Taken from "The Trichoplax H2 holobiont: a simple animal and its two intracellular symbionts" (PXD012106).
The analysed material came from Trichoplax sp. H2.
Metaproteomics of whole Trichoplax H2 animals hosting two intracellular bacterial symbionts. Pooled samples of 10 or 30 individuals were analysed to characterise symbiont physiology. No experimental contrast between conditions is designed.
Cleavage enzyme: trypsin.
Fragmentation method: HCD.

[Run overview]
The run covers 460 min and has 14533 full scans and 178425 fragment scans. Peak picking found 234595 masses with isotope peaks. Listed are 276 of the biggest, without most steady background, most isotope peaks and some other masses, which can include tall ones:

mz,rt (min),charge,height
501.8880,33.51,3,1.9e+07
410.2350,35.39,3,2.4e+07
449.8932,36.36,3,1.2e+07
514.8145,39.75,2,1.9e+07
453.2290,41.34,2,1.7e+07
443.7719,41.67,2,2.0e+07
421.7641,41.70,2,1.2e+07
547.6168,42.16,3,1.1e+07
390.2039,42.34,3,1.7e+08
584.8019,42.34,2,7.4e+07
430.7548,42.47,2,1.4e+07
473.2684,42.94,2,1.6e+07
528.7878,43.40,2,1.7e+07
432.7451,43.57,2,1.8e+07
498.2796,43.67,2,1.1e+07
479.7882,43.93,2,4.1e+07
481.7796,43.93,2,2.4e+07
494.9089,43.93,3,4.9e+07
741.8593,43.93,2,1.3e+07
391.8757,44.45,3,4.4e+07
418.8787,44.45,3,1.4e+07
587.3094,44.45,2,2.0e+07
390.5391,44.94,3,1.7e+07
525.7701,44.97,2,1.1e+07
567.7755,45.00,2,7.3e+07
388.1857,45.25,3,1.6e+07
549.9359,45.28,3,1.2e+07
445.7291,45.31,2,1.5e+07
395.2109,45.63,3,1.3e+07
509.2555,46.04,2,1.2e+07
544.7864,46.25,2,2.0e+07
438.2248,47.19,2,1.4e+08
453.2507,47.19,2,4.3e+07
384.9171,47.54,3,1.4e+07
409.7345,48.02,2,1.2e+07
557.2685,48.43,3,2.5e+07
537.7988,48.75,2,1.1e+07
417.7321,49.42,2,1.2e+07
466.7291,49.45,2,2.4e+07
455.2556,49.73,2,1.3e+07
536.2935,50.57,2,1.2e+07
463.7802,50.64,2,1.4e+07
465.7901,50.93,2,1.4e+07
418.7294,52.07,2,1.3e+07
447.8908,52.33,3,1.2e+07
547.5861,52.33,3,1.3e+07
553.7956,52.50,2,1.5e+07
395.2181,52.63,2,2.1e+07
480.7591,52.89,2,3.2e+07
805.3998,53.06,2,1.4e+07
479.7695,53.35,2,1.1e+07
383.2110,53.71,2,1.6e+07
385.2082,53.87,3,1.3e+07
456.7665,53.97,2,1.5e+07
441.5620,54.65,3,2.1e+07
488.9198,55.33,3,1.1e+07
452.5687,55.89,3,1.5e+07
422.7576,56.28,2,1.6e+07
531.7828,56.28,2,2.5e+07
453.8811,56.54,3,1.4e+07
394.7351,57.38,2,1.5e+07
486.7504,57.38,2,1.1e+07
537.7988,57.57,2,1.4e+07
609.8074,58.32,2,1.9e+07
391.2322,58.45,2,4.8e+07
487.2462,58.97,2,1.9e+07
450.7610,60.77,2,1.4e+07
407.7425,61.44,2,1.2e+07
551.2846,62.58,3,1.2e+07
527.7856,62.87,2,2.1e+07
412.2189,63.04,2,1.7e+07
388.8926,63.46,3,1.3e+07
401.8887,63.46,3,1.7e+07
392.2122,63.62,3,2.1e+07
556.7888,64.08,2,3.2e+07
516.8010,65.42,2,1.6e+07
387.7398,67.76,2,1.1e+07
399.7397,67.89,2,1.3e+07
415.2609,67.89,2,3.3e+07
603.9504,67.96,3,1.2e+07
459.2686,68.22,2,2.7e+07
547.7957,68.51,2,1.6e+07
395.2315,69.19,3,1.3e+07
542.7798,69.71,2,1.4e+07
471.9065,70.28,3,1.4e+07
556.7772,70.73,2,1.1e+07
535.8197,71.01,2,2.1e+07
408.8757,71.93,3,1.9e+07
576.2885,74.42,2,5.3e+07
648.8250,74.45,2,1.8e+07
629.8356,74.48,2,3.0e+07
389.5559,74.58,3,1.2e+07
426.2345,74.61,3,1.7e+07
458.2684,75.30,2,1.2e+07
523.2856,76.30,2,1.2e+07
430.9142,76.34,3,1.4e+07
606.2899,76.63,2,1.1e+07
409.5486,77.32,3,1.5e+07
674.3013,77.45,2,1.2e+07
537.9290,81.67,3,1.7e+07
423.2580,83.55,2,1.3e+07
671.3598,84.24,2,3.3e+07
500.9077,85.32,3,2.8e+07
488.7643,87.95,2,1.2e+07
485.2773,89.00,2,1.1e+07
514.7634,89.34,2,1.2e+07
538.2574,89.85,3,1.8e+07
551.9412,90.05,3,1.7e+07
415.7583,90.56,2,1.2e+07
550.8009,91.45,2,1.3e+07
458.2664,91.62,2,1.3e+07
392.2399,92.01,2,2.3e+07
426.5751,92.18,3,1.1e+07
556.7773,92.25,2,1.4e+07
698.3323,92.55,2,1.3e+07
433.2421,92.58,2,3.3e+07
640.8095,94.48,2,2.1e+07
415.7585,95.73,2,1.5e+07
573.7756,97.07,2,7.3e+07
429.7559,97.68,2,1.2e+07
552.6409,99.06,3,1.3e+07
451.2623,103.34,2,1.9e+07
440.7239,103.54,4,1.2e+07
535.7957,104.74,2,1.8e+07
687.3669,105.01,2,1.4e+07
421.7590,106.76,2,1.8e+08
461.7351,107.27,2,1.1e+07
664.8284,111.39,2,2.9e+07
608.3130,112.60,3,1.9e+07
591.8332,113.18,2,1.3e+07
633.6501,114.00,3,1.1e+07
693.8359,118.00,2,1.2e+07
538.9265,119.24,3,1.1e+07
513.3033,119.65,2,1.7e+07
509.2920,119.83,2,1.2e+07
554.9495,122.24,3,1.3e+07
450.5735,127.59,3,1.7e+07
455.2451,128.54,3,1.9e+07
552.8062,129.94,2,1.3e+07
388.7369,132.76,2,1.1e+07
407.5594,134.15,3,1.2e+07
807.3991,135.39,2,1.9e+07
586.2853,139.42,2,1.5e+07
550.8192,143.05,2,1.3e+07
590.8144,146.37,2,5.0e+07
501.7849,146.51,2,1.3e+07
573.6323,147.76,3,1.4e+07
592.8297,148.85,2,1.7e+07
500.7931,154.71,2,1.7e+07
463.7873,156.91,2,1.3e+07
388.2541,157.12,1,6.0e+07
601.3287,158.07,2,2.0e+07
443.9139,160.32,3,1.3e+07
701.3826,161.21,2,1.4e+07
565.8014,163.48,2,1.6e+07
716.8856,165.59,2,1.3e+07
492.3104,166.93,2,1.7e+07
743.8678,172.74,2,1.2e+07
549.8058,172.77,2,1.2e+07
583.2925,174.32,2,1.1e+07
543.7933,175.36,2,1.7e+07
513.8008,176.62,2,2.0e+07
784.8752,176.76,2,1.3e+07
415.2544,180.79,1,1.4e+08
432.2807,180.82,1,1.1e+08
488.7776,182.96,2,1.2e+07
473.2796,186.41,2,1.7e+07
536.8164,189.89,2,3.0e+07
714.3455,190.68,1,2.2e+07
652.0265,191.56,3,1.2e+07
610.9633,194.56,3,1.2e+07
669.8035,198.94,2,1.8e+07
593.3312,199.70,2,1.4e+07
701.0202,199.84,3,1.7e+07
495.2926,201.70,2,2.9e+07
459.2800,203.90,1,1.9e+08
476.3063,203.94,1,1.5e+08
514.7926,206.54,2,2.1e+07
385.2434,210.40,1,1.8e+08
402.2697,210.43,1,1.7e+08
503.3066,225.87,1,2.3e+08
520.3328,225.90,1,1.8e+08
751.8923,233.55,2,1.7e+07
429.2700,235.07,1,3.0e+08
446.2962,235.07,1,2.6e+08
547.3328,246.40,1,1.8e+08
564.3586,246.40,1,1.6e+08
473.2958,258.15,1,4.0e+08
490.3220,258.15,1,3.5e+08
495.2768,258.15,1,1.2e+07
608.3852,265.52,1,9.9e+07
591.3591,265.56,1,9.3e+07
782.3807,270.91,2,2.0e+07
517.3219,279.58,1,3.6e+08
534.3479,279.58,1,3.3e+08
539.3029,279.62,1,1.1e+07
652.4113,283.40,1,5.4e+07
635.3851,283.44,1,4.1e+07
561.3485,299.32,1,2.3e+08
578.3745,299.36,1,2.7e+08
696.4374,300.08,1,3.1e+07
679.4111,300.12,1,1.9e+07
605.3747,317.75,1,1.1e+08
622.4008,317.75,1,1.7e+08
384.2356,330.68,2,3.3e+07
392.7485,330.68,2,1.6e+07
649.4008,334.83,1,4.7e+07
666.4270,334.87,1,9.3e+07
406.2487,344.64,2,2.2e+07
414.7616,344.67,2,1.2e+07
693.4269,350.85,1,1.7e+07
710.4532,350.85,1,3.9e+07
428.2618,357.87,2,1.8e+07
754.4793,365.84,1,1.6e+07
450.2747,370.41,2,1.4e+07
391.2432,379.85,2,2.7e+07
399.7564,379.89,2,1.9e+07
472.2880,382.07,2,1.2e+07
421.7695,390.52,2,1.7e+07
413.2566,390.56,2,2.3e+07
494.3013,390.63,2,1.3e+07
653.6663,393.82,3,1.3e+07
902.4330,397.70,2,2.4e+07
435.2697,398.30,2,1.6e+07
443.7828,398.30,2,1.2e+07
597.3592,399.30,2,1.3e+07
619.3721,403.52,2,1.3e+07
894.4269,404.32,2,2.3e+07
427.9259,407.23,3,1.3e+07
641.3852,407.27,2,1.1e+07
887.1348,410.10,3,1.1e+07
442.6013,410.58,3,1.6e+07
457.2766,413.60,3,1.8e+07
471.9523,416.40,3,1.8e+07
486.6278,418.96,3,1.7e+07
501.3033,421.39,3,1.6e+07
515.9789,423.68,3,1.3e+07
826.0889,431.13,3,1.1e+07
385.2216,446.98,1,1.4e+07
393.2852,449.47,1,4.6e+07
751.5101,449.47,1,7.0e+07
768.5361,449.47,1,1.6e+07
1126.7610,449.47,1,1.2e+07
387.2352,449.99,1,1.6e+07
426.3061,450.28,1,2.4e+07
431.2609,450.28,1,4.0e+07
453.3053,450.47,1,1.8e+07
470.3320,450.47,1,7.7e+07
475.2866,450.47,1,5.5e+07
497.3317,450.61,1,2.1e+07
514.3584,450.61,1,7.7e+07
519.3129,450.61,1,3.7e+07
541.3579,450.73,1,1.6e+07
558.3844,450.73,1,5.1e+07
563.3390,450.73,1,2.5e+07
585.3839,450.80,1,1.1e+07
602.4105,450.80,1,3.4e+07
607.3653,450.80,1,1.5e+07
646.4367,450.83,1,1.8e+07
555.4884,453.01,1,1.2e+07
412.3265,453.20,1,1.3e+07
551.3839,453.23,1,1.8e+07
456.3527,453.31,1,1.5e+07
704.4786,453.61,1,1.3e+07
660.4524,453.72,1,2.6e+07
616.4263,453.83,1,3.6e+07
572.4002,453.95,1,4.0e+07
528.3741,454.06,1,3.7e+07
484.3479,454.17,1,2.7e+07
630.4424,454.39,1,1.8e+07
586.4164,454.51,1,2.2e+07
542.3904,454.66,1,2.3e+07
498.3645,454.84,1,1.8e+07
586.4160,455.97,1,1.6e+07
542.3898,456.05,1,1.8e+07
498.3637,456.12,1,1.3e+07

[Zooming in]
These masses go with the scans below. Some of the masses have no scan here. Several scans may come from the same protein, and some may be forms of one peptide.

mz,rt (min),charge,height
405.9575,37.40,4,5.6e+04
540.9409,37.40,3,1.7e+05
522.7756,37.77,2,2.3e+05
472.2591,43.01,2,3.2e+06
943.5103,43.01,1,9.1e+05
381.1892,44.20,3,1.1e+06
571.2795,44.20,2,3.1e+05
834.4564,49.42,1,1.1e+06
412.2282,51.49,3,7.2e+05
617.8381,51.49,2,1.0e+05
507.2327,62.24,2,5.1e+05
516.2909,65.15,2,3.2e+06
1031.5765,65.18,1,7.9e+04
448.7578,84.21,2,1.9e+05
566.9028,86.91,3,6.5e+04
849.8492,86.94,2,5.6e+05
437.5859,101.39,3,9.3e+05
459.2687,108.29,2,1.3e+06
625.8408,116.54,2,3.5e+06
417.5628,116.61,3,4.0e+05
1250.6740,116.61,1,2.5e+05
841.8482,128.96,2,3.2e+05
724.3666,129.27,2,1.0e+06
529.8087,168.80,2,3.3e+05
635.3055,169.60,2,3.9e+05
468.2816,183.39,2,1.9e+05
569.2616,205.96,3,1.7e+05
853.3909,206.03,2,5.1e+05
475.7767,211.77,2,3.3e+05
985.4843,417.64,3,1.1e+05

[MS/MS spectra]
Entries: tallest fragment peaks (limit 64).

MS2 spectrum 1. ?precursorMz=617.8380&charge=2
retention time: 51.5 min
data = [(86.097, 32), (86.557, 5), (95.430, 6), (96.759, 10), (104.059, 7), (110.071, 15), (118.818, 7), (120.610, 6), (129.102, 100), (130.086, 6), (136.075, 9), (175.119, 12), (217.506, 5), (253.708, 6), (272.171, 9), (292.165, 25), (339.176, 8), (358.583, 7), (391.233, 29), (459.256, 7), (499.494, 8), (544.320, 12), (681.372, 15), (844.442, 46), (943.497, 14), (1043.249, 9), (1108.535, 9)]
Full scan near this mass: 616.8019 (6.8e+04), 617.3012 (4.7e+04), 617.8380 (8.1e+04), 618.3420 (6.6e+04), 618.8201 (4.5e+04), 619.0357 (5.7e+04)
Best match: YKVYHNLAAR (very strong)
From: Expressed protein (TRIADDRAFT_64281, B3S8E4, Trichoplax adhaerens)
Matched peaks:
| m/z | ion |
|---|---|
| 175.119 | y1 +R |
| 544.320 | y5 |
| 681.372 | y6 +H |
| 844.442 | y7 +Y |
| 292.165 | b2 +YK |
| 391.233 | b3 +V |
| 86.097 | immonium L/I |
| 110.071 | immonium H |
| 136.075 | immonium Y |

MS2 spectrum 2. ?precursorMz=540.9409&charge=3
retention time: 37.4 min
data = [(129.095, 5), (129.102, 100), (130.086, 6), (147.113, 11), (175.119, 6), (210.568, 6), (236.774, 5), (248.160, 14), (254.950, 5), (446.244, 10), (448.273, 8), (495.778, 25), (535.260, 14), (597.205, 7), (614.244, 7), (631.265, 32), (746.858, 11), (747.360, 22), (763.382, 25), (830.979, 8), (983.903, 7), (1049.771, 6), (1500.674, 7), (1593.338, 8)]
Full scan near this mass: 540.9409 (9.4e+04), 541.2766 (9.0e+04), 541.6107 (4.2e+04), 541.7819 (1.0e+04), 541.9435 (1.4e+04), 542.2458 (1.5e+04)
Best match: KSDQGDVKEADTVTK (very strong)
From: Nucleolar protein 56 (TRIADDRAFT_28215, B3S2U4, Trichoplax adhaerens)
Matched peaks:
| m/z | ion |
|---|---|
| 147.113 | y1 +K |
| 248.160 | y2 +T |
| 448.273 | y4 +TV |
| 763.382 | y7 +EAD |
| 446.244 | y8^2+ +K |
| 495.778 | y9^2+ +V |
| 746.858 | y14^2+ |
| 631.265 | b6 |
| 129.102 | y1-18 |
| 130.086 | y1-17 |
| 614.244 | b6-17 |
| 535.260 | parent-17^3+ |

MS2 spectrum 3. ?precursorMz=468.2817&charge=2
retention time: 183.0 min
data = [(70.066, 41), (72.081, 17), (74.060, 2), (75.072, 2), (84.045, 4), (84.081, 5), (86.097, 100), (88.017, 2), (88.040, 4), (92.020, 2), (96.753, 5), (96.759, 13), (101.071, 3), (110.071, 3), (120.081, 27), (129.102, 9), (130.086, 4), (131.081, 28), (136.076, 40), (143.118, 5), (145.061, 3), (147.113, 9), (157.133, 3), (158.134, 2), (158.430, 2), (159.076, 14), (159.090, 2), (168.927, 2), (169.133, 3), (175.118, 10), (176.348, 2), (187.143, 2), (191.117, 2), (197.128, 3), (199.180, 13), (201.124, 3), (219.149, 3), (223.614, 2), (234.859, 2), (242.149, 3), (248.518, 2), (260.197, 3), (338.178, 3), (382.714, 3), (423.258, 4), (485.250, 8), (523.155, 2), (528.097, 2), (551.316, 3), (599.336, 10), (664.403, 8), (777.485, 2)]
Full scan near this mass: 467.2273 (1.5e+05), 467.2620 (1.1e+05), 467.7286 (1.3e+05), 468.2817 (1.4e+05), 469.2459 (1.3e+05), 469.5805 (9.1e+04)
Best match: SALLQYLK (very strong)
From: Nucleolar protein 56 (TRIADDRAFT_28215, B3S2U4, Trichoplax adhaerens)
Matched peaks:
| m/z | ion |
|---|---|
| 147.113 | y1 +K |
| 260.197 | y2 +L |
| 423.258 | y3 +Y |
| 551.316 | y4 +Q |
| 664.403 | y5 +L |
| 777.485 | y6 +L |
| 159.076 | b2 +SA |
| 129.102 | y1-18 |
| 130.086 | y1-17 |
| 131.081 | a2 |
| 242.149 | LQ internal |
| 84.045 | immonium Q-17 |
| 84.081 | immonium K-17 |
| 86.097 | immonium L/I |
| 101.071 | immonium Q |
| 136.076 | immonium Y |

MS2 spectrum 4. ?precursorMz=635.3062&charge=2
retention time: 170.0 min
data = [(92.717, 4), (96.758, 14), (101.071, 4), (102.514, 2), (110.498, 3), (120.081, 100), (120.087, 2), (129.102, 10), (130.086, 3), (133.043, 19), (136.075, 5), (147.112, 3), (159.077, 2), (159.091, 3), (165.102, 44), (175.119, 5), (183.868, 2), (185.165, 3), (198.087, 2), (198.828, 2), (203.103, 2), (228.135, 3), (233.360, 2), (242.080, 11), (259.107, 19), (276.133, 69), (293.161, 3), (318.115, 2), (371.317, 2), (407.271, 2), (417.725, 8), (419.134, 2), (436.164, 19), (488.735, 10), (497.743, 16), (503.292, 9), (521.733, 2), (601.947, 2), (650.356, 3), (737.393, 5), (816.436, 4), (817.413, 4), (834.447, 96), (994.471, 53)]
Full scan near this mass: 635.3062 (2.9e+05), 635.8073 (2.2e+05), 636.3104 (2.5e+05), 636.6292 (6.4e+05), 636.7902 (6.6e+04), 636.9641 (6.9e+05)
Best match: FQC[+57.0215]PSFSQIR (very strong)
From: Expressed protein (TRIADDRAFT_64281, B3S8E4, Trichoplax adhaerens)
Matched peaks:
| m/z | ion |
|---|---|
| 175.119 | y1 +R |
| 503.292 | y4 +SQI |
| 650.356 | y5 +F |
| 737.393 | y6 +S |
| 834.447 | y7 +P |
| 417.725 | y7^2+ |
| 994.471 | y8 +C[+57.0215] |
| 497.743 | y8^2+ |
| 276.133 | b2 +FQ |
| 436.164 | b3 +C[+57.0215] |
| 816.436 | y7-18 |
| 817.413 | y7-17 |
| 488.735 | y8-18^2+ |
| 259.107 | b2-17 |
| 419.134 | b3-17 |
| 101.071 | immonium Q |
| 120.081 | immonium F |
| 133.043 | immonium C(cam) |

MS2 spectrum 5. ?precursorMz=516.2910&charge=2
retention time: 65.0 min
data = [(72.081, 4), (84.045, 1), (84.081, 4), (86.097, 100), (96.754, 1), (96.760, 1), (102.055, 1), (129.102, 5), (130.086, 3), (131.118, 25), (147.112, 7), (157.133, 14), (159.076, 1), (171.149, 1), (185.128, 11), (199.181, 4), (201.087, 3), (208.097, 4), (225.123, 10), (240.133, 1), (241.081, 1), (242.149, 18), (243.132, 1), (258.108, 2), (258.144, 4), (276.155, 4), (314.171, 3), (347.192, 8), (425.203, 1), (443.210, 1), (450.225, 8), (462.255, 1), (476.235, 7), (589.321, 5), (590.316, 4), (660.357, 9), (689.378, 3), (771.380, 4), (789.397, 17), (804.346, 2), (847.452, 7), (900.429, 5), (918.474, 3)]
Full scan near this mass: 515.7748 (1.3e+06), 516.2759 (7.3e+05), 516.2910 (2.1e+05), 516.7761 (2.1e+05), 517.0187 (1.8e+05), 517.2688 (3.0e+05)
Best match: LASAVQESVK (very strong)
From: Nucleolar protein 56 (TRIADDRAFT_28215, B3S2U4, Trichoplax adhaerens)
Matched peaks:
| m/z | ion |
|---|---|
| 147.112 | y1 +K |
| 462.255 | y4 +ESV |
| 590.316 | y5 +Q |
| 689.378 | y6 +V |
| 847.452 | y8 +SA |
| 918.474 | y9 +A |
| 185.128 | b2 +LA |
| 129.102 | y1-18 |
| 130.086 | y1-17 |
| 157.133 | a2 |
| 159.076 | AS internal |
| 240.133 | SAV-18 internal |
| 258.108 | QE internal |
| 258.144 | SAV internal |
| 72.081 | immonium V |
| 84.045 | immonium E-18 |
| 84.081 | immonium K-17 |
| 86.097 | immonium L/I |
| 102.055 | immonium E |
Further peaks fit a co-eluting peptide: LQEAIEAEK (2+, m/z 515.78): b2 242.149, y2 276.155, y3 347.192, y4 476.235, y5 589.321, y6 660.357, y7 789.397

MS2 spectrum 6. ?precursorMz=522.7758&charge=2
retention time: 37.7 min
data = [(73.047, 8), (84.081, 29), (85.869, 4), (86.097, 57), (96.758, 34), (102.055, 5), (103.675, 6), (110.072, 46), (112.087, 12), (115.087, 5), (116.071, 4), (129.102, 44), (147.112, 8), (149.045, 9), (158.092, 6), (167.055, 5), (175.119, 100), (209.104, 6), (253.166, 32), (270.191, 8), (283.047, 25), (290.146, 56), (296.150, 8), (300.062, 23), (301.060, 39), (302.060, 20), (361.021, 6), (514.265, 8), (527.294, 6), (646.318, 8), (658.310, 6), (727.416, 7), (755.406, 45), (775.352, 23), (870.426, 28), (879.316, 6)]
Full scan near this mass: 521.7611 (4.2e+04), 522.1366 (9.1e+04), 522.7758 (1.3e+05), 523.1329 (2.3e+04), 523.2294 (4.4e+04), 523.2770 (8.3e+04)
Best match: LREQVEDR (very strong)
From: Nucleolar protein 56 (TRIADDRAFT_28215, B3S2U4, Trichoplax adhaerens)
Matched peaks:
| m/z | ion |
|---|---|
| 175.119 | y1 +R |
| 290.146 | y2 +D |
| 646.318 | y5 +QVE |
| 775.352 | y6 +E |
| 270.191 | b2 +LR |
| 527.294 | b4 +EQ |
| 755.406 | b6 +VE |
| 870.426 | b7 +D |
| 158.092 | y1-17 |
| 253.166 | b2-17 |
| 514.265 | parent-17^2+ |
| 86.097 | immonium L/I |
| 102.055 | immonium E |
| 112.087 | immonium R-17 |

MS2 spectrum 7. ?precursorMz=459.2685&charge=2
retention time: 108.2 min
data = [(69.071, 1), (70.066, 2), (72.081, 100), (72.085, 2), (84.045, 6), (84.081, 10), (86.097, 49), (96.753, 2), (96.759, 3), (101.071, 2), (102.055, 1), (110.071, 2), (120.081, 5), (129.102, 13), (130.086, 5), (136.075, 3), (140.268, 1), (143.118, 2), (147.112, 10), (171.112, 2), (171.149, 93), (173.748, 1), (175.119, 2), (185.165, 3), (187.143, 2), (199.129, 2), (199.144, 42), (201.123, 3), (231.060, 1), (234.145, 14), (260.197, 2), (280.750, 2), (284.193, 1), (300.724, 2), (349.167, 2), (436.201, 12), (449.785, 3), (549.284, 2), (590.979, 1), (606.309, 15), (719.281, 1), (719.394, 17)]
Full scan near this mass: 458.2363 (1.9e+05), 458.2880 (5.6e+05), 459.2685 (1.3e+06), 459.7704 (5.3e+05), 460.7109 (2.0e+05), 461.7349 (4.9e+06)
Best match: VVLGISDSK (very strong)
From: Nucleolar protein 56 (TRIADDRAFT_28215, B3S2U4, Trichoplax adhaerens)
Matched peaks:
| m/z | ion |
|---|---|
| 147.112 | y1 +K |
| 234.145 | y2 +S |
| 349.167 | y3 +D |
| 436.201 | y4 +S |
| 549.284 | y5 +I |
| 606.309 | y6 +G |
| 719.394 | y7 +L |
| 199.144 | b2 +VV |
| 129.102 | y1-18 |
| 130.086 | y1-17 |
| 171.149 | a2 |
| 143.118 | LG-28 internal |
| 171.112 | LG internal |
| 201.123 | IS internal |
| 72.081 | immonium V |
| 84.081 | immonium K-17 |
| 86.097 | immonium L/I |

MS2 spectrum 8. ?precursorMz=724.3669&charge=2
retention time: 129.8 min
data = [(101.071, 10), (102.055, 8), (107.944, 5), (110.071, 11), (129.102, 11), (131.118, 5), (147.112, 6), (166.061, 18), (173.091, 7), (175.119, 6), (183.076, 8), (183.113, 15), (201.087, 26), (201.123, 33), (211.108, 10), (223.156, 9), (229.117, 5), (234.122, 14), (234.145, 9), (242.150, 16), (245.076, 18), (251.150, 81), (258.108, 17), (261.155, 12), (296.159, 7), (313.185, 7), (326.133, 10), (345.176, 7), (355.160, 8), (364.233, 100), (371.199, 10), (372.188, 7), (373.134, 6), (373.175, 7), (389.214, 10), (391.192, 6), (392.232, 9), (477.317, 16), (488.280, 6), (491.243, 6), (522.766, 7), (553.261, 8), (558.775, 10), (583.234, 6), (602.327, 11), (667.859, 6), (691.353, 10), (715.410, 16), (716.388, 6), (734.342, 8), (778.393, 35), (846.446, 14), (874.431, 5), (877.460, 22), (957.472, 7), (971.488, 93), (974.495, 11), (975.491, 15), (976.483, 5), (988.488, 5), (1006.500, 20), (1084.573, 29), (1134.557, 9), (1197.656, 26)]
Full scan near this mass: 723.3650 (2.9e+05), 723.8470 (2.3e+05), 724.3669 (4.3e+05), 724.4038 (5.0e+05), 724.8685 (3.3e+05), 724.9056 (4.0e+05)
Best match: EALQEVSSLQESK (very strong)
From: Nucleolar protein 56 (TRIADDRAFT_28215, B3S2U4, Trichoplax adhaerens)
Matched peaks:
| m/z | ion |
|---|---|
| 147.112 | y1 +K |
| 234.145 | y2 +S |
| 491.243 | y4 +QE |
| 691.353 | y6 +SL |
| 778.393 | y7 +S |
| 877.460 | y8 +V |
| 1006.500 | y9 +E |
| 1134.557 | y10 +Q |
| 201.087 | b2 +EA |
| 957.472 | b9 |
| 129.102 | y1-18 |
| 345.176 | y3-18 |
| 988.488 | y9-18 |
| 558.775 | y10-18^2+ |
| 183.076 | b2-18 |
| 296.159 | b3-18 |
| 553.261 | b5-18 |
| 102.055 | a1 |
| 173.091 | a2 |
| 313.185 | ALQ internal |
| 101.071 | immonium Q |
Further peaks fit a co-eluting peptide: IHILPGTGGEAQVR (2+, m/z 724.40): y1 175.119, b2 251.150, b3 364.233, b4 477.317, y5 602.327, y9 874.431, y10 971.488, y11 1084.573, y12 1197.656

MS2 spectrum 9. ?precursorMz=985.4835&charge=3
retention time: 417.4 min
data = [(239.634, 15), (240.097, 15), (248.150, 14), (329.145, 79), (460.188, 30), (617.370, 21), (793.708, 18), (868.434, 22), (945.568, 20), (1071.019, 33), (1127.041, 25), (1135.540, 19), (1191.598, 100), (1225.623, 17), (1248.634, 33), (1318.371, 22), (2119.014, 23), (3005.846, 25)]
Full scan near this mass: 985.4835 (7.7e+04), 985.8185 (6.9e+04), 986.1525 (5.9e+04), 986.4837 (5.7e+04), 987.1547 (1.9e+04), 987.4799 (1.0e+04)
Best match: VDNMIIQSINLLDQMDKDINTFSMR (weak)
From: Nucleolar protein 56 (TRIADDRAFT_28215, B3S2U4, Trichoplax adhaerens), if the peptide is right
Matched peaks:
| m/z | ion |
|---|---|
| 868.434 | y7 |
| 1071.019 | y18^2+ |
| 1191.598 | y20^2+ +IQ |
| 329.145 | b3 +VDN |
| 460.188 | b4 +M |

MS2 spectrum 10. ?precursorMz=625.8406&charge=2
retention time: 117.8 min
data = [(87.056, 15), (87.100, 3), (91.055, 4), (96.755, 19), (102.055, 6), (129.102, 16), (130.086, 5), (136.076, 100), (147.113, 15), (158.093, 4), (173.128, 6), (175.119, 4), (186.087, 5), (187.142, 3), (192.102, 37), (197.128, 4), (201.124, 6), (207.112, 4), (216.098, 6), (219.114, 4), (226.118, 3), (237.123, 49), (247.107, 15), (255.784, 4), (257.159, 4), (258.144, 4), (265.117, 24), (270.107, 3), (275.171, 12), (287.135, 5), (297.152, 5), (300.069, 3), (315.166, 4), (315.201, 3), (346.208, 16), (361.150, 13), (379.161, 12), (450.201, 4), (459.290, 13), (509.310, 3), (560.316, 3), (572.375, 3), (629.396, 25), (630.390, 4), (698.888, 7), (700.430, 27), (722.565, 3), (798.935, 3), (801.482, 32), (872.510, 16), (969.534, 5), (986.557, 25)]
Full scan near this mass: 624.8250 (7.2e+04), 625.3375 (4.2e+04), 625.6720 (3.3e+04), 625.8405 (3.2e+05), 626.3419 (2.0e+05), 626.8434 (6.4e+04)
Best match: YTNATAGILAQK (very strong)
From: Expressed protein (TRIADDRAFT_64281, B3S8E4, Trichoplax adhaerens)
Matched peaks:
| m/z | ion |
|---|---|
| 147.113 | y1 +K |
| 275.171 | y2 +Q |
| 346.208 | y3 +A |
| 459.290 | y4 +L |
| 572.375 | y5 +I |
| 629.396 | y6 +G |
| 315.201 | y6^2+ |
| 700.430 | y7 +A |
| 801.482 | y8 +T |
| 872.510 | y9 +A |
| 986.557 | y10 +N |
| 265.117 | b2 +YT |
| 379.161 | b3 +N |
| 450.201 | b4 +A |
| 129.102 | y1-18 |
| 130.086 | y1-17 |
| 257.159 | y2-18 |
| 258.144 | y2-17 |
| 969.534 | y10-17 |
| 247.107 | b2-18 |
| 361.150 | b3-18 |
| 237.123 | a2 |
| 158.093 | NA-28 internal |
| 186.087 | NA internal |
| 216.098 | TN internal |
| 287.135 | TNA internal |
| 87.056 | immonium N |
| 136.076 | immonium Y |

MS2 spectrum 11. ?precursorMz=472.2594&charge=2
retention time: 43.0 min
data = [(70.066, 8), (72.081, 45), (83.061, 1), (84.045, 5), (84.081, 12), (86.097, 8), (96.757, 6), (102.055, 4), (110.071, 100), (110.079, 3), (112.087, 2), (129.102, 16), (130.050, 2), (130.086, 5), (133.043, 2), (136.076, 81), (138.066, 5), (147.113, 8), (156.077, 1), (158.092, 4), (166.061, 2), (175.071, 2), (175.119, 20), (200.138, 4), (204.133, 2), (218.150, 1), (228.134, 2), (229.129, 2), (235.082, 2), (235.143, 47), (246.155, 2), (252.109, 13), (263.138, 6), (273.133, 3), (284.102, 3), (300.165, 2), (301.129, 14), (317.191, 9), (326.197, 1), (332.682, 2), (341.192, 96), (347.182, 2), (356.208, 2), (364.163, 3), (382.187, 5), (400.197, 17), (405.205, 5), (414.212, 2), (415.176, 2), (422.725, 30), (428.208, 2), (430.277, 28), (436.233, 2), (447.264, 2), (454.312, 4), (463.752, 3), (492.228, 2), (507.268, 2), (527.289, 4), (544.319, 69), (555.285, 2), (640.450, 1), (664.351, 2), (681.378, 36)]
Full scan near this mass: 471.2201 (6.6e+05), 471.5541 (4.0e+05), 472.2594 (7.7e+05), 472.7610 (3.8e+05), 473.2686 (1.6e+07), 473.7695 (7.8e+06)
Compared with scan 1, this peptide measures about 291.16 Da lighter. Recurring here: that scan's y1, y5 and y6.
Best match: VYHNLAAR (very strong)
From: Expressed protein (TRIADDRAFT_64281, B3S8E4, Trichoplax adhaerens)
Matched peaks:
| m/z | ion |
|---|---|
| 175.119 | y1 +R |
| 246.155 | y2 +A |
| 317.191 | y3 +A |
| 430.277 | y4 +L |
| 544.319 | y5 +N |
| 681.378 | y6 +H |
| 341.192 | y6^2+ |
| 422.725 | y7^2+ +Y |
| 263.138 | b2 +VY |
| 400.197 | b3 +H |
| 158.092 | y1-17 |
| 229.129 | y2-17 |
| 300.165 | y3-17 |
| 527.289 | y5-17 |
| 664.351 | y6-17 |
| 332.682 | y6-17^2+ |
| 414.212 | y7-17^2+ |
| 382.187 | b3-18 |
| 235.143 | a2 |
| 200.138 | NL-28 internal |
| 228.134 | NL internal |
| 252.109 | HN internal |
| 273.133 | YH-28 internal |
| 301.129 | YH internal |
| 72.081 | immonium V |
| 86.097 | immonium L/I |
| 110.071 | immonium H |
| 112.087 | immonium R-17 |
| 136.076 | immonium Y |

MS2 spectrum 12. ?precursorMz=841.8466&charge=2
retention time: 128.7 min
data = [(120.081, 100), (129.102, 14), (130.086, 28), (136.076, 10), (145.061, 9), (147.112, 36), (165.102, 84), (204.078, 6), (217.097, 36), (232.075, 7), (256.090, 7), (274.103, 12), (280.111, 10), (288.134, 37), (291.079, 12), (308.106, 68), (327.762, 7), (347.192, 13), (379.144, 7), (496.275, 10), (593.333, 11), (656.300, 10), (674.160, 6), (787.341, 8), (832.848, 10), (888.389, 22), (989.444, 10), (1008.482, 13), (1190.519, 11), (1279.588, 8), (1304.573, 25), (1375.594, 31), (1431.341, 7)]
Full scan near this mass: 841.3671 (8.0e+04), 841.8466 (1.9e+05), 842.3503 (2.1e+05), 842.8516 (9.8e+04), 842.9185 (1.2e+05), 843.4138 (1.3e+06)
Best match: FC[+57.0215]ANSNTTMC[+57.0215]SYVK (strong)
From: Expressed protein (TRIADDRAFT_64281, B3S8E4, Trichoplax adhaerens)
Matched peaks:
| m/z | ion |
|---|---|
| 147.112 | y1 +K |
| 496.275 | y4 +SYV |
| 656.300 | y5 +C[+57.0215] |
| 787.341 | y6 +M |
| 888.389 | y7 +T |
| 989.444 | y8 +T |
| 1190.519 | y10 +SN |
| 1304.573 | y11 +N |
| 1375.594 | y12 +A |
| 308.106 | b2 +FC[+57.0215] |
| 379.144 | b3 +A |
| 129.102 | y1-18 |
| 130.086 | y1-17 |
| 280.111 | a2 |
| 832.848 | parent-18^2+ |
| 204.078 | C[+57.0215]A-28 internal |
| 232.075 | C[+57.0215]A internal |
| 120.081 | immonium F |
| 136.076 | immonium Y |
Further peaks fit a co-eluting peptide: SGEEDGVDYHFVAEK (2+, m/z 841.37): b2 145.061, b3 274.103, y3 347.192, y8 1008.482, y11 1279.588

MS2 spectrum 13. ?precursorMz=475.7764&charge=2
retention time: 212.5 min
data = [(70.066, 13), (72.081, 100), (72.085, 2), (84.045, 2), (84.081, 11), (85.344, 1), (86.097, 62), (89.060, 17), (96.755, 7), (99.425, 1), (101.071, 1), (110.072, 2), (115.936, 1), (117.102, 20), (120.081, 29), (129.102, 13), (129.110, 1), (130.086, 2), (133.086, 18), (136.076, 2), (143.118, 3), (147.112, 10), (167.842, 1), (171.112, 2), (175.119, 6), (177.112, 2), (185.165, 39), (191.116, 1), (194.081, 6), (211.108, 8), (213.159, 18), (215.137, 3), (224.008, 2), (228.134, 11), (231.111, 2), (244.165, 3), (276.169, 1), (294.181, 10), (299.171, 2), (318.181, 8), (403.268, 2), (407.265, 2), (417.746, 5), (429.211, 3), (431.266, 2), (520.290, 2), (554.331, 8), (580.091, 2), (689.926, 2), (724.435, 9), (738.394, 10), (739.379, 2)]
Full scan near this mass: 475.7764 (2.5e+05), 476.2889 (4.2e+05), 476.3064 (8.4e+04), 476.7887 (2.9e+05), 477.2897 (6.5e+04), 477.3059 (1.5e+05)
Best match: LVAFTPFR (weak)
From: Nucleolar protein 56 (TRIADDRAFT_28215, B3S2U4, Trichoplax adhaerens), if the peptide is right
Matched peaks:
| m/z | ion |
|---|---|
| 175.119 | y1 +R |
| 520.290 | y4 +TPF |
| 738.394 | y6 +AF |
| 213.159 | b2 +LV |
| 431.266 | b4 +AF |
| 185.165 | a2 |
| 403.268 | a4 |
| 143.118 | VA-28 internal |
| 171.112 | VA internal |
| 318.181 | VAF internal |
| 70.066 | immonium P |
| 72.081 | immonium V |
| 86.097 | immonium L/I |
| 120.081 | immonium F |
Further peaks fit a co-eluting peptide: VQAVFLFK (2+, m/z 476.29): y1 147.112, b2 228.134, y2 294.181, b3 299.171, y3 407.265, y4 554.331, y6 724.435

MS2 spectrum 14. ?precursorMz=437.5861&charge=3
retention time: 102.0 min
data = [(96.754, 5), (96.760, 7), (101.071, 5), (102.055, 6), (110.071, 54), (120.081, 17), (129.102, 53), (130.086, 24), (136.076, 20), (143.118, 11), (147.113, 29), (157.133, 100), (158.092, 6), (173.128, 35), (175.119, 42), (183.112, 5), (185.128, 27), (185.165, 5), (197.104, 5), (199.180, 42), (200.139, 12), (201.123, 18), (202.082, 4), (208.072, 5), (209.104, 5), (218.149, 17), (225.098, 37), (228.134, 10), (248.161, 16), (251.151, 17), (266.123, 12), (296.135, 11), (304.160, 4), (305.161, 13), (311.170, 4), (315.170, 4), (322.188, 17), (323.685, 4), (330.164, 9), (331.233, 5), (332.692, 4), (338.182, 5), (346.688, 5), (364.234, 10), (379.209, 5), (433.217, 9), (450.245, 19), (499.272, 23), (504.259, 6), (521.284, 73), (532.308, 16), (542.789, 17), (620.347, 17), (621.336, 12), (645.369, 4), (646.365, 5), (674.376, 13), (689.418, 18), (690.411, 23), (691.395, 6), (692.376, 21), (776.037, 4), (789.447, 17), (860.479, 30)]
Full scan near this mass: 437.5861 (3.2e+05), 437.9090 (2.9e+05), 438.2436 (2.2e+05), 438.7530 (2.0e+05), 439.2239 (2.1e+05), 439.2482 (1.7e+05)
Best match: LISHAGSLSNLAK (very strong)
From: Nucleolar protein 56 (TRIADDRAFT_28215, B3S2U4, Trichoplax adhaerens)
Matched peaks:
| m/z | ion |
|---|---|
| 147.113 | y1 +K |
| 218.149 | y2 +A |
| 331.233 | y3 +L |
| 532.308 | y5 +SN |
| 789.447 | y8 +GSL |
| 860.479 | y9 +A |
| 499.272 | y10^2+ +H |
| 542.789 | y11^2+ +S |
| 129.102 | y1-18 |
| 130.086 | y1-17 |
| 200.139 | y2-18 |
| 201.123 | y2-17 |
| 199.180 | a2 |
| 266.123 | HAG internal |
| 296.135 | SHA internal |
| 338.182 | ISH internal |
| 110.071 | immonium H |

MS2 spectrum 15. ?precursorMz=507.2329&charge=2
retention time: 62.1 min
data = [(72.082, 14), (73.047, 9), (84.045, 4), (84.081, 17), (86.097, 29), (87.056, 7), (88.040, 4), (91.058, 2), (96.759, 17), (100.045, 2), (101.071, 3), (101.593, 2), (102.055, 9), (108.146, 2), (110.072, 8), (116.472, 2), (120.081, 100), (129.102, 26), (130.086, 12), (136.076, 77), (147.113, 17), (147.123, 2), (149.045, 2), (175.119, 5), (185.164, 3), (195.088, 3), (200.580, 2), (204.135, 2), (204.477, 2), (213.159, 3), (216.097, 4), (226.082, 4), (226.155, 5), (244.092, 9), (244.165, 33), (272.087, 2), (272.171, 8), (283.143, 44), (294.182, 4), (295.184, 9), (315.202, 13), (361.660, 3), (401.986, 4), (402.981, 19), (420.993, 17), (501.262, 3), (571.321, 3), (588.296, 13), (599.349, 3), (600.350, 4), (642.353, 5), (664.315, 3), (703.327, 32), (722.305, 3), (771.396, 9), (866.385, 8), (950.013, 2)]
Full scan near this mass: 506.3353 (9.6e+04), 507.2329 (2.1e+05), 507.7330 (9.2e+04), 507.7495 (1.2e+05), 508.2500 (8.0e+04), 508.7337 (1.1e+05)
Best match: FYDSGEAPK (very strong)
From: Nucleolar protein 56 (TRIADDRAFT_28215, B3S2U4, Trichoplax adhaerens)
Matched peaks:
| m/z | ion |
|---|---|
| 147.113 | y1 +K |
| 244.165 | y2 +P |
| 315.202 | y3 +A |
| 501.262 | y5 +GE |
| 588.296 | y6 +S |
| 703.327 | y7 +D |
| 866.385 | y8 +Y |
| 129.102 | y1-18 |
| 130.086 | y1-17 |
| 226.155 | y2-18 |
| 283.143 | a2 |
| 84.045 | immonium E-18 |
| 84.081 | immonium K-17 |
| 88.040 | immonium D |
| 102.055 | immonium E |
| 120.081 | immonium F |
| 136.076 | immonium Y |

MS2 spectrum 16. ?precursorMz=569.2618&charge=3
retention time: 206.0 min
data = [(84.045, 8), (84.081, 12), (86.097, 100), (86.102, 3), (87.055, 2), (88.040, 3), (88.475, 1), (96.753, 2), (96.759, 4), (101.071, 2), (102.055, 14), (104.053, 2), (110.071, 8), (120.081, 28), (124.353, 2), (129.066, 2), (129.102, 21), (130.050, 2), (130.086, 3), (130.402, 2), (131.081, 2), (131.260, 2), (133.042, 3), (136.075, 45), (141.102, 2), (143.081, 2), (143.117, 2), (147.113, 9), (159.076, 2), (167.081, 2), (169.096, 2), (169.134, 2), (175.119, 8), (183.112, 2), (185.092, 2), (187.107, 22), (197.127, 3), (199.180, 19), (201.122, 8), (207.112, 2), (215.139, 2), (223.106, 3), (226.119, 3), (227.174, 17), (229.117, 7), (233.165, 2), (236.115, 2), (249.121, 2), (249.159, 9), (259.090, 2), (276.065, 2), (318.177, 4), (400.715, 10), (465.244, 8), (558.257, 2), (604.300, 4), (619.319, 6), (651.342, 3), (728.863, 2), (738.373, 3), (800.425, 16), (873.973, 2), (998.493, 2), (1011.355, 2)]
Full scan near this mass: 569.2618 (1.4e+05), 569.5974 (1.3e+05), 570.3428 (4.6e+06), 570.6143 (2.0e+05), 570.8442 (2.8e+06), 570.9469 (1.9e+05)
Best match: IDC[+57.0215]FTETTSSVFGNK (very strong)
From: Nucleolar protein 56 (TRIADDRAFT_28215, B3S2U4, Trichoplax adhaerens)
Matched peaks:
| m/z | ion |
|---|---|
| 147.113 | y1 +K |
| 131.081 | y2^2+ +N |
| 318.177 | y3 +G |
| 465.244 | y4 +F |
| 651.342 | y6 +SV |
| 738.373 | y7 +S |
| 229.117 | b2 +ID |
| 129.102 | y1-18 |
| 130.086 | y1-17 |
| 201.122 | a2 |
| 84.045 | immonium E-18 |
| 84.081 | immonium K-17 |
| 86.097 | immonium L/I |
| 87.055 | immonium N |
| 88.040 | immonium D |
| 102.055 | immonium E |
| 120.081 | immonium F |
| 133.042 | immonium C(cam) |

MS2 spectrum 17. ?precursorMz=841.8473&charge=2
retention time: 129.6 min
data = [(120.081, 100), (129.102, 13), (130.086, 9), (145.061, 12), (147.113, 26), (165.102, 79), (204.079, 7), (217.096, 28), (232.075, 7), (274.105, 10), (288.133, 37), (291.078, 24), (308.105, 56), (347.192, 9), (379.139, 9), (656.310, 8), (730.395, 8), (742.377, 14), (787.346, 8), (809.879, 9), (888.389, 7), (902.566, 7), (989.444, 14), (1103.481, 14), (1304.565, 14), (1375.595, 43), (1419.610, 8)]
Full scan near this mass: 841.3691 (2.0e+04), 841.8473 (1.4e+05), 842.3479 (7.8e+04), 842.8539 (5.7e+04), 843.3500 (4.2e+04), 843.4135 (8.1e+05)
Same precursor as scan 12. Recurring here: scan 12's b3, y1, y5, y6, y7, y8, y11 and y12.
Best match: FC[+57.0215]ANSNTTMC[+57.0215]SYVK (strong)
From: Expressed protein (TRIADDRAFT_64281, B3S8E4, Trichoplax adhaerens)
Matched peaks:
| m/z | ion |
|---|---|
| 147.113 | y1 +K |
| 656.310 | y5 |
| 787.346 | y6 +M |
| 888.389 | y7 +T |
| 989.444 | y8 +T |
| 1103.481 | y9 +N |
| 1304.565 | y11 +NS |
| 1375.595 | y12 +A |
| 308.105 | b2 +FC[+57.0215] |
| 379.139 | b3 +A |
| 129.102 | y1-18 |
| 130.086 | y1-17 |
| 204.079 | C[+57.0215]A-28 internal |
| 232.075 | C[+57.0215]A internal |
| 120.081 | immonium F |

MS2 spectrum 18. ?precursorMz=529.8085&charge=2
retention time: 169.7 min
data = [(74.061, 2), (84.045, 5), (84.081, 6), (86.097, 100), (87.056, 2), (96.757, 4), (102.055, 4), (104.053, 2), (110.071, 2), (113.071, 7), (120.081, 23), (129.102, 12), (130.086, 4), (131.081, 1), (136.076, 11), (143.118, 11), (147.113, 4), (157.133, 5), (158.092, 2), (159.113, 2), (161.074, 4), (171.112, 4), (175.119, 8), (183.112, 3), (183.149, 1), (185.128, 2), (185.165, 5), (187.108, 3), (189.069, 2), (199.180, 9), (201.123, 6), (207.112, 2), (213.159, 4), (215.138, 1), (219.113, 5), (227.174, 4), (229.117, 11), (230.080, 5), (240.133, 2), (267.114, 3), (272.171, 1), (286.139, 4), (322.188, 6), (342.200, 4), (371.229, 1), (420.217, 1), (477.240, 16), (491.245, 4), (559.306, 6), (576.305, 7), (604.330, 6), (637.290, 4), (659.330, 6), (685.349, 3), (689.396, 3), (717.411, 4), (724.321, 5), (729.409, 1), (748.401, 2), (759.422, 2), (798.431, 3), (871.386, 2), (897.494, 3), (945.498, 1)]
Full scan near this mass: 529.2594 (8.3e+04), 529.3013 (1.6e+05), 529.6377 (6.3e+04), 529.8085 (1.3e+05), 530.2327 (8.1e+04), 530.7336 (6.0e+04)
Best match: IDIILTNEK (very strong)
From: Expressed protein (TRIADDRAFT_64281, B3S8E4, Trichoplax adhaerens)
Matched peaks:
| m/z | ion |
|---|---|
| 147.113 | y1 +K |
| 491.245 | y4 +TNE |
| 604.330 | y5 +L |
| 717.411 | y6 +I |
| 229.117 | b2 +ID |
| 342.200 | b3 +I |
| 129.102 | y1-18 |
| 130.086 | y1-17 |
| 201.123 | a2 |
| 74.061 | immonium T |
| 84.045 | immonium E-18 |
| 84.081 | immonium K-17 |
| 86.097 | immonium L/I |
| 87.056 | immonium N |
| 102.055 | immonium E |

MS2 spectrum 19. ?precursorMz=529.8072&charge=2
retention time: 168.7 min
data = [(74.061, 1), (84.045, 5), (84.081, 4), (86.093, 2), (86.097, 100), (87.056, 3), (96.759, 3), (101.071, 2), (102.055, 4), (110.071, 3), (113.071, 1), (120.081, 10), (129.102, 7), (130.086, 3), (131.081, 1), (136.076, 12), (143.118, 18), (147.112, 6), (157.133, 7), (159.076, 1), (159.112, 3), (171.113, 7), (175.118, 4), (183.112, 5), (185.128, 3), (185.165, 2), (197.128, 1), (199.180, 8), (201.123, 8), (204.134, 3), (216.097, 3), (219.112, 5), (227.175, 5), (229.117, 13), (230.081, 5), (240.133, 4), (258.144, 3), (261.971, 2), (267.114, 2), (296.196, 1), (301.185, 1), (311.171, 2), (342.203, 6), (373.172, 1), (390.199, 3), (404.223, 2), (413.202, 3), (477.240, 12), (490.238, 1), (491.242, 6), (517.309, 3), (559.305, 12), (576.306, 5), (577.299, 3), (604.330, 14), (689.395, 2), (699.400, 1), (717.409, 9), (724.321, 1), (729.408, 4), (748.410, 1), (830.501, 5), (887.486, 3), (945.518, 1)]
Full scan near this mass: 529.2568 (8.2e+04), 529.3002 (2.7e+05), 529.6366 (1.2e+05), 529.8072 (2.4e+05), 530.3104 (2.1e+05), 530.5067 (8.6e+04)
The same precursor as scan 18. Recurring here: that scan's b2, b3, y1, y4, y5 and y6.
Best match: IDIILTNEK (very strong)
From: Expressed protein (TRIADDRAFT_64281, B3S8E4, Trichoplax adhaerens)
Matched peaks:
| m/z | ion |
|---|---|
| 147.112 | y1 +K |
| 390.199 | y3 +NE |
| 491.242 | y4 +T |
| 604.330 | y5 +L |
| 717.409 | y6 +I |
| 830.501 | y7 +I |
| 945.518 | y8 +D |
| 229.117 | b2 +ID |
| 342.203 | b3 +I |
| 129.102 | y1-18 |
| 130.086 | y1-17 |
| 258.144 | y2-18 |
| 373.172 | y3-17 |
| 699.400 | y6-18 |
| 201.123 | a2 |
| 199.180 | II-28 internal |
| 216.097 | TN internal |
| 227.175 | II internal |
| 74.061 | immonium T |
| 84.045 | immonium E-18 |
| 84.081 | immonium K-17 |
| 86.097 | immonium L/I |
| 87.056 | immonium N |
| 102.055 | immonium E |

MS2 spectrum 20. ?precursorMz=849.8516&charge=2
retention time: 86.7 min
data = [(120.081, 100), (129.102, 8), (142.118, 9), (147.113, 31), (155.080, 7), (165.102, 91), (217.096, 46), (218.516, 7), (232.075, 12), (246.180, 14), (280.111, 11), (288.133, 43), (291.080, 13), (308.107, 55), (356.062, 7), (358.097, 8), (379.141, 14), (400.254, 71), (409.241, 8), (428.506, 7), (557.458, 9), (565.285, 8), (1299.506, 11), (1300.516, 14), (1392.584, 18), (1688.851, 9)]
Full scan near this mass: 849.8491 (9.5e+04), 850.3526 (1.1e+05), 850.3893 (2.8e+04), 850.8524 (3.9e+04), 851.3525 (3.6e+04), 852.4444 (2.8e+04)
Compared with scan 17, this peptide measures about 16.01 Da heavier. Shared peaks include that scan's b2, b3 and y1.
Best match: FC[+57.0215]ANSNTTM[+15.9949]C[+57.0215]SYVK (strong)
From: Expressed protein (TRIADDRAFT_64281, B3S8E4, Trichoplax adhaerens)
Matched peaks:
| m/z | ion |
|---|---|
| 147.113 | y1 +K |
| 246.180 | y2 +V |
| 409.241 | y3 +Y |
| 308.107 | b2 +FC[+57.0215] |
| 379.141 | b3 +A |
| 129.102 | y1-18 |
| 280.111 | a2 |
| 120.081 | immonium F |

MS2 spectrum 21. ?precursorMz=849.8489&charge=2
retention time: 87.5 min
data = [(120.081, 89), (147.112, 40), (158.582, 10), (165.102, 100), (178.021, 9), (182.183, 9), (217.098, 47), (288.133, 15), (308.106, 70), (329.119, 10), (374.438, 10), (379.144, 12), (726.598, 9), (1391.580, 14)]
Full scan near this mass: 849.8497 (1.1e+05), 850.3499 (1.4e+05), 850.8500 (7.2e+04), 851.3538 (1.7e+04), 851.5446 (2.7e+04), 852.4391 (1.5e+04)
Same precursor as scan 20. Recurring here: scan 20's b2, b3 and y1.
Best match: FC[+57.0215]ANSNTTM[+15.9949]C[+57.0215]SYVK (weak)
From: Expressed protein (TRIADDRAFT_64281, B3S8E4, Trichoplax adhaerens), if the peptide is right
Matched peaks:
| m/z | ion |
|---|---|
| 147.112 | y1 +K |
| 1391.580 | y12 |
| 308.106 | b2 +FC[+57.0215] |
| 379.144 | b3 +A |
| 120.081 | immonium F |

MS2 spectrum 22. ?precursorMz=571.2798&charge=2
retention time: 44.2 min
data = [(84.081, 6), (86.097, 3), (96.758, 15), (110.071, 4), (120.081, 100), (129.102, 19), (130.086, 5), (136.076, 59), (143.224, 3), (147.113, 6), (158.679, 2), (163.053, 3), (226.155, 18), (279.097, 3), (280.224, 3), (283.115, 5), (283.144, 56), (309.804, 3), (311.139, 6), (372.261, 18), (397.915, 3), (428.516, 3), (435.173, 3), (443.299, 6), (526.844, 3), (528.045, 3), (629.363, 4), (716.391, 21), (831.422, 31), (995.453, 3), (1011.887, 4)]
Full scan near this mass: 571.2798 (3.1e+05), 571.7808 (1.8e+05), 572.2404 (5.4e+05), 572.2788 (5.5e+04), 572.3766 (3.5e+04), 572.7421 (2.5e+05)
Against scan 15, this peptide measures about 128.09 Da heavier. Shared peaks include that scan's y1. Moved by the same mass: that scan's y2 to 372.261 (y3 here), y3 to 443.299 (y4 here), y5 to 629.363 (y6 here), y6 to 716.391 (y7 here), y7 to 831.422 (y8 here).
Best match: FYDSGEAPKK (very strong)
From: Nucleolar protein 56 (TRIADDRAFT_28215, B3S2U4, Trichoplax adhaerens)
Matched peaks:
| m/z | ion |
|---|---|
| 147.113 | y1 +K |
| 372.261 | y3 +PK |
| 443.299 | y4 +A |
| 629.363 | y6 +GE |
| 716.391 | y7 +S |
| 831.422 | y8 +D |
| 311.139 | b2 +FY |
| 995.453 | b9 |
| 129.102 | y1-18 |
| 130.086 | y1-17 |
| 283.144 | a2 |
| 226.155 | PK internal |
| 279.097 | YD internal |
| 84.081 | immonium K-17 |
| 120.081 | immonium F |
| 136.076 | immonium Y |

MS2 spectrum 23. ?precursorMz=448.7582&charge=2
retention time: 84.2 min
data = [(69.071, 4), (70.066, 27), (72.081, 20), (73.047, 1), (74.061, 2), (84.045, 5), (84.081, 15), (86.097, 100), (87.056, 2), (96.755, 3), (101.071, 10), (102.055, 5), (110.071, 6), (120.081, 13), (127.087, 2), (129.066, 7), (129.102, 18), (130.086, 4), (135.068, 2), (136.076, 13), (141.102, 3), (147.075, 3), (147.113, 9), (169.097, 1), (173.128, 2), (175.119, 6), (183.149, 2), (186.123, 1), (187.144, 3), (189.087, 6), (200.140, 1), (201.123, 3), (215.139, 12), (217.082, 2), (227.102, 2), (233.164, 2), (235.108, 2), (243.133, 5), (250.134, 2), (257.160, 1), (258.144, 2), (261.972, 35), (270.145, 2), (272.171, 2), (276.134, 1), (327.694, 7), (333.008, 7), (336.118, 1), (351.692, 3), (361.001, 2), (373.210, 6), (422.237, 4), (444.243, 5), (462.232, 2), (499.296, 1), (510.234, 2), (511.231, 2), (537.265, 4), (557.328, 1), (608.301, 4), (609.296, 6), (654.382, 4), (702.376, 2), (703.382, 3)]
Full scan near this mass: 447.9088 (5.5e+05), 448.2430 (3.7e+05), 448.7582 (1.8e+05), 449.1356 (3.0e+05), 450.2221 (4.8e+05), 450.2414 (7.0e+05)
Best match: LEPIAPEK (very strong)
From: Expressed protein (TRIADDRAFT_64281, B3S8E4, Trichoplax adhaerens)
Matched peaks:
| m/z | ion |
|---|---|
| 147.113 | y1 +K |
| 373.210 | y3 +PE |
| 444.243 | y4 +A |
| 557.328 | y5 +I |
| 654.382 | y6 +P |
| 327.694 | y6^2+ |
| 243.133 | b2 +LE |
| 129.102 | y1-18 |
| 130.086 | y1-17 |
| 258.144 | y2-18 |
| 215.139 | a2 |
| 141.102 | AP-28 internal |
| 169.097 | AP internal |
| 227.102 | EP internal |
| 70.066 | immonium P |
| 84.045 | immonium E-18 |
| 84.081 | immonium K-17 |
| 86.097 | immonium L/I |
| 102.055 | immonium E |

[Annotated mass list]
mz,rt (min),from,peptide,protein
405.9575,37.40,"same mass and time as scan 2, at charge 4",KSDQGDVKEADTVTK,Nucleolar protein 56 (B3S2U4)
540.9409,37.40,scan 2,KSDQGDVKEADTVTK,Nucleolar protein 56 (B3S2U4)
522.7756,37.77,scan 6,LREQVEDR,Nucleolar protein 56 (B3S2U4)
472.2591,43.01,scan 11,VYHNLAAR,Expressed protein (B3S8E4)
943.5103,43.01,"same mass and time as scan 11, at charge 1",VYHNLAAR,Expressed protein (B3S8E4)
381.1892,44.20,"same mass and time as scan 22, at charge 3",FYDSGEAPKK,Nucleolar protein 56 (B3S2U4)
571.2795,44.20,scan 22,FYDSGEAPKK,Nucleolar protein 56 (B3S2U4)
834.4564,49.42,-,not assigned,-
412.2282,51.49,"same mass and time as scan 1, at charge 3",YKVYHNLAAR,Expressed protein (B3S8E4)
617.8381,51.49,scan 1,YKVYHNLAAR,Expressed protein (B3S8E4)
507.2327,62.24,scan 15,FYDSGEAPK,Nucleolar protein 56 (B3S2U4)
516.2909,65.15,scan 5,LASAVQESVK,Nucleolar protein 56 (B3S2U4)
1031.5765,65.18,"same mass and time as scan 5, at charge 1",LASAVQESVK,Nucleolar protein 56 (B3S2U4)
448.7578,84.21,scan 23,LEPIAPEK,Expressed protein (B3S8E4)
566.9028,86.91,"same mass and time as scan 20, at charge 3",FC[+57.0215]ANSNTTM[+15.9949]C[+57.0215]SYVK,Expressed protein (B3S8E4)
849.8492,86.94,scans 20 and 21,FC[+57.0215]ANSNTTM[+15.9949]C[+57.0215]SYVK,Expressed protein (B3S8E4)
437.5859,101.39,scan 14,LISHAGSLSNLAK,Nucleolar protein 56 (B3S2U4)
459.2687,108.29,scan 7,VVLGISDSK,Nucleolar protein 56 (B3S2U4)
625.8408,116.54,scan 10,YTNATAGILAQK,Expressed protein (B3S8E4)
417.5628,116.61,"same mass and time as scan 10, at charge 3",YTNATAGILAQK,Expressed protein (B3S8E4)
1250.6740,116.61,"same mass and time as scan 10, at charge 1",YTNATAGILAQK,Expressed protein (B3S8E4)
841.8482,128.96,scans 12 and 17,FC[+57.0215]ANSNTTMC[+57.0215]SYVK,Expressed protein (B3S8E4)
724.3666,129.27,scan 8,EALQEVSSLQESK,Nucleolar protein 56 (B3S2U4)
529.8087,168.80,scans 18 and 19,IDIILTNEK,Expressed protein (B3S8E4)
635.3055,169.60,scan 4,FQC[+57.0215]PSFSQIR,Expressed protein (B3S8E4)
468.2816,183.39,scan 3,SALLQYLK,Nucleolar protein 56 (B3S2U4)
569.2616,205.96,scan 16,IDC[+57.0215]FTETTSSVFGNK,Nucleolar protein 56 (B3S2U4)
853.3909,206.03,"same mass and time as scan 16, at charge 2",IDC[+57.0215]FTETTSSVFGNK,Nucleolar protein 56 (B3S2U4)
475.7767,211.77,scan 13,LVAFTPFR (uncertain),"Nucleolar protein 56 (B3S2U4), if the peptide is right"
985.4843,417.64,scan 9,VDNMIIQSINLLDQMDKDINTFSMR (uncertain),"Nucleolar protein 56 (B3S2U4), if the peptide is right"

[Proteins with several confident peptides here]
- Scans 1, 4, 10, 11, 12, 17, 18, 19, 20 and 23: 7 peptides of Expressed protein (TRIADDRAFT_64281, B3S8E4, Trichoplax adhaerens). These scans cover residues 66-73, 98-106, 123-132, 163-186 and 196-207 of its 231 residues. Scan 21 may belong here too.
- Scans 2, 3, 5, 6, 7, 8, 14, 15, 16 and 22: 10 peptides of Nucleolar protein 56 (TRIADDRAFT_28215, B3S2U4, Trichoplax adhaerens). These scans cover residues 91-109, 279-286, 308-320, 382-404, 407-416, 423-435 and 490-504 of its 543 residues. Scans 9 and 13 may belong here too.